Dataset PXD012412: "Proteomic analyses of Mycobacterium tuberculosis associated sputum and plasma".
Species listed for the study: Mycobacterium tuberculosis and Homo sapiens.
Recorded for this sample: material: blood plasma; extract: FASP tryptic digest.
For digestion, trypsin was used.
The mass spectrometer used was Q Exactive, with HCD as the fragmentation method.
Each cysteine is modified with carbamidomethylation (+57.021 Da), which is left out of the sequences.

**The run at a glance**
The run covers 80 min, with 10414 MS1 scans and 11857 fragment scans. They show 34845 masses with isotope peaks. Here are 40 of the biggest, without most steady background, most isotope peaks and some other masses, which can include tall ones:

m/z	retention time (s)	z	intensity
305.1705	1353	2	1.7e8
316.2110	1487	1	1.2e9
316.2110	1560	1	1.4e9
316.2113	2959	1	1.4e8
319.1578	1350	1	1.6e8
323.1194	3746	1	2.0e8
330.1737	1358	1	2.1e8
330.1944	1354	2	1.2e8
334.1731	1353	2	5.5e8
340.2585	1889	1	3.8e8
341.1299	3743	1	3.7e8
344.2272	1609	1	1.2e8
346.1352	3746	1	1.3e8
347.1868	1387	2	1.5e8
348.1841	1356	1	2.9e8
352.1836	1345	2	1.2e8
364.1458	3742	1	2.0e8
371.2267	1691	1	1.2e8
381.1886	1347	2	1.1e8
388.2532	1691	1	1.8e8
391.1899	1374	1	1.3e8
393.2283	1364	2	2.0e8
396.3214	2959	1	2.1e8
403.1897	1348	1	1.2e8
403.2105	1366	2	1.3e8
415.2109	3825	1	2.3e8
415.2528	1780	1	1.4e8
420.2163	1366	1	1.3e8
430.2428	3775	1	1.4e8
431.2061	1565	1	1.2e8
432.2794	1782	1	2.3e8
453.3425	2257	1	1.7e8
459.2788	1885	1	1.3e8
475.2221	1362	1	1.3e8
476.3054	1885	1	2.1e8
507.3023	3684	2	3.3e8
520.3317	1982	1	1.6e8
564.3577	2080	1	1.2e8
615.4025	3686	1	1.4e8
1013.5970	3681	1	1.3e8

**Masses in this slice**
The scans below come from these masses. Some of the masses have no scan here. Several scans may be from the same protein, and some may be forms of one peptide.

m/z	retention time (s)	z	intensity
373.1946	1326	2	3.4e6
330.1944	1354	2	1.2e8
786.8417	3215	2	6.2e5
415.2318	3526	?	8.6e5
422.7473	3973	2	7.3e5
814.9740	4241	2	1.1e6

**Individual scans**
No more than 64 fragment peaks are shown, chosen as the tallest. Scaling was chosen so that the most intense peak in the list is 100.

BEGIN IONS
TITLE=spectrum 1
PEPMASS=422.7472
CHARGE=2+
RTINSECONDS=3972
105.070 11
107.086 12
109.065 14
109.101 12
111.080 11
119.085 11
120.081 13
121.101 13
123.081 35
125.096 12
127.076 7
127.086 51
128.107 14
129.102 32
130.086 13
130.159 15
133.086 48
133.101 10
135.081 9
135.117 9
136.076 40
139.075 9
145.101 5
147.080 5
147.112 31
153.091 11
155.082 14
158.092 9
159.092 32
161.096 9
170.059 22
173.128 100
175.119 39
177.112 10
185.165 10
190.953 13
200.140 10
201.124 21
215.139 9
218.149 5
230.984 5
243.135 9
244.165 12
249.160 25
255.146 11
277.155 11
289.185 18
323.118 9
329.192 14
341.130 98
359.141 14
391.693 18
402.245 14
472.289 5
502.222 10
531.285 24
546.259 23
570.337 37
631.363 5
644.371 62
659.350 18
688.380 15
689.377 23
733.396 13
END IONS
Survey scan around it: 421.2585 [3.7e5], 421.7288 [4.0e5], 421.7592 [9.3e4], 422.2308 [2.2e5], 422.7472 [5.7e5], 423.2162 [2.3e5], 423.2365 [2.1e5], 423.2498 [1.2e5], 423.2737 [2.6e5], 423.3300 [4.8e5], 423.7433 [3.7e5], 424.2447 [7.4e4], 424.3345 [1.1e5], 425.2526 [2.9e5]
Assigned peaks:
- y1+, 175.119
- y3+, 402.245
- y4+, 531.285
- y5+, 644.371
- b2+, 201.124
- y1-NH3+, 158.092
- a2+, 173.128
Peptide candidates:
- SILENLR - 60%
- other - 40%

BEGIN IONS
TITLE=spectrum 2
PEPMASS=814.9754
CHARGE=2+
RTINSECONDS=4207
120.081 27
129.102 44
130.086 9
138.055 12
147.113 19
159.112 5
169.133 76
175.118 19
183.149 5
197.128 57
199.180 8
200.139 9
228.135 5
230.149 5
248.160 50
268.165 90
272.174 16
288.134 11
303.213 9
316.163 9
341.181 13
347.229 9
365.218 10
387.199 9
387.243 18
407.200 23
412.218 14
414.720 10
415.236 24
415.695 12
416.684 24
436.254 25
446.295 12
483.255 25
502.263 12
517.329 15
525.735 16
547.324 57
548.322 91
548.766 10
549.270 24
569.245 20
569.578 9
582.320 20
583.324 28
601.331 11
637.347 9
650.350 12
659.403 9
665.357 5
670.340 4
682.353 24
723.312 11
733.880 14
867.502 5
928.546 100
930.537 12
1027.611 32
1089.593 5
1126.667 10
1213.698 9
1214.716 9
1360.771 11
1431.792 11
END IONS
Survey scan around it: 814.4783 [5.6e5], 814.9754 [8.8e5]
Assigned peaks:
- y1+, 147.113
- y3+, 347.229
- y4+, 446.295
- y5+, 517.329
- y7+, 659.403
- y10+, 928.546
- y11+, 1027.611
- y12+, 1126.667
- y13+, 1213.698
- y14+, 1360.771
- y15+, 1431.792
- b2+, 197.128
- b3+, 268.165
- b4+, 415.236
- b5+, 502.263
- b6+, 601.331
- y1-H2O+, 129.102
- y1-NH3+, 130.086
- b6-H2O+, 583.324
- a2+, 169.133
- int. PTAA, 341.181
- int. PTAAA, 412.218
- int. PTAAAA, 483.255
- imm(F), 120.081
Peptide candidates:
- PVAFSVVPTAAAAVSLK picked at isotope +1 - 90%

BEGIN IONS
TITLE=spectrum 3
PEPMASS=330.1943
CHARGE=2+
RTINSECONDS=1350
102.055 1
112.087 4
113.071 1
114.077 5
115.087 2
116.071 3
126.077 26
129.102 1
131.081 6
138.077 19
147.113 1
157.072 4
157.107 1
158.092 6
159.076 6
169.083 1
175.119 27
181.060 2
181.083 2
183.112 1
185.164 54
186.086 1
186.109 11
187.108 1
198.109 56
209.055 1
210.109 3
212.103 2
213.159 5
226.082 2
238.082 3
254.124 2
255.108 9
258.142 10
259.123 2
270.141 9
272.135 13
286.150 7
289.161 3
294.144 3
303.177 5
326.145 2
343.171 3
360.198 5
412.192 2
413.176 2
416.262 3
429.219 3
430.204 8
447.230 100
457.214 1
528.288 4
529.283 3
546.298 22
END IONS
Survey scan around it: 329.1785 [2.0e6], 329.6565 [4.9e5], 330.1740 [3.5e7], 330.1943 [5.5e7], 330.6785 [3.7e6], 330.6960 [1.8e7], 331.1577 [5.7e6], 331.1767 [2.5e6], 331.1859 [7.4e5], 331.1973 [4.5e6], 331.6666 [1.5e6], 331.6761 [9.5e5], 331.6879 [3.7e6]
Assigned peaks: none
Peptide candidates: no peptide assigned

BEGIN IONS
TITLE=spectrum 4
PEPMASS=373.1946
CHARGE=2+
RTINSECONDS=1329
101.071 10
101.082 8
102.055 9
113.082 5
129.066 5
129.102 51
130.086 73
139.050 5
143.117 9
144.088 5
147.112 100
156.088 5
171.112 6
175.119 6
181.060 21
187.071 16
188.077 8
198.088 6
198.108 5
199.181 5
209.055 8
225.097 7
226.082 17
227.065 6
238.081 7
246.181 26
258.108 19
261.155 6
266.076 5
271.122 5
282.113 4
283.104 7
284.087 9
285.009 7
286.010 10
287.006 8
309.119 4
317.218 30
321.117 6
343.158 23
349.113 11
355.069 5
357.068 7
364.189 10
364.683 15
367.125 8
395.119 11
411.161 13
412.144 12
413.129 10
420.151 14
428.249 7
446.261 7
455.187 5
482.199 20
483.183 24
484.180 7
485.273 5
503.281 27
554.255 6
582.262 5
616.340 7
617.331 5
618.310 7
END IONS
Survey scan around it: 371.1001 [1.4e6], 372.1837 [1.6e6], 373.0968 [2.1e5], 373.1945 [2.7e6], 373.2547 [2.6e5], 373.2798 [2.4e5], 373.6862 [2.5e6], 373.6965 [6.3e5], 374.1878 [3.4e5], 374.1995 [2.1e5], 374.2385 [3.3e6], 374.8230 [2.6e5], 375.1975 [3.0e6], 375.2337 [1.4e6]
Assigned peaks:
- y1+, 147.112
- y2+, 246.181
- y3+, 317.218
- y4+, 446.261
- y5+, 503.281
- y1-H2O+, 129.102
- y1-NH3+, 130.086
- y4-H2O+, 428.249
- y5-H2O+, 485.273
- b2-H2O+, 225.097
- b2-NH3+, 226.082
- b3-NH3+, 283.104
- b4-H2O+, 411.161
- b4-NH3+, 412.144
- b5-H2O+, 482.199
- b5-NH3+, 483.183
- a1+, 101.071
- parent-H2O++, 364.189
- parent-NH3++, 364.683
- int. AV-CO, 143.117
- int. AV, 171.112
- int. GE, 187.071
- int. GEA, 258.108
- imm(E), 102.055
Peptide candidates:
- QNGEAVK - 99%

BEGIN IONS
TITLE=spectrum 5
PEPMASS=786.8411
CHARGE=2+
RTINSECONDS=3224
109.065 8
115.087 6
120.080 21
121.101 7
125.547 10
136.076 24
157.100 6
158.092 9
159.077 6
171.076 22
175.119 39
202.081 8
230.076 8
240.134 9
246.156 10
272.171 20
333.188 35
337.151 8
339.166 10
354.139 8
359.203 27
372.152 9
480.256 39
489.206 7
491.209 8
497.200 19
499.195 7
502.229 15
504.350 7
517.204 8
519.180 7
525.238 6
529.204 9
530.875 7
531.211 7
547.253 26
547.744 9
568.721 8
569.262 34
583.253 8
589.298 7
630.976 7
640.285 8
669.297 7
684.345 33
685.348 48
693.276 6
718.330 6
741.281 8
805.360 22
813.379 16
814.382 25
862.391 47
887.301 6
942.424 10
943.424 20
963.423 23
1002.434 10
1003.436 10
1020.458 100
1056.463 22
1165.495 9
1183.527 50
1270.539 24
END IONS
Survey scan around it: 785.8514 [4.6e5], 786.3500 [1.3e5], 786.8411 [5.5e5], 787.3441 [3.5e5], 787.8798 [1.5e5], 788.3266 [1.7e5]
Assigned peaks:
- y1+, 175.119
- y2+, 272.171
- y3+, 359.203
- y5+, 589.298
- y6+, 718.330
- y7+, 805.360
- y8+, 862.391
- y9+, 963.423
- y10+, 1020.458
- y11+, 1183.527
- y12+, 1270.539
- b3+, 202.081
- y1-NH3+, 158.092
- y10-H2O+, 1002.434
- y10-NH3+, 1003.436
- y10-NH3++, 502.229
- y11-H2O+, 1165.495
- y11-H2O++, 583.253
- b5-H2O+, 372.152
- b8-H2O+, 693.276
- int. GT, 159.077
- imm(Y), 136.076
Peptide candidates:
- GGSTSYGTGSETESPR - 99%

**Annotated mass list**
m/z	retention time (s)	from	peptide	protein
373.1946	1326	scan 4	QNGEAVK	IGHM
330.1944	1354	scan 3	unassigned	-
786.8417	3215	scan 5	GGSTSYGTGSETESPR	FGA
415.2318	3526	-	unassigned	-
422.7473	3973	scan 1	SILENLR (uncertain)	-
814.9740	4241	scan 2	PVAFSVVPTAAAAVSLK picked at isotope +1	-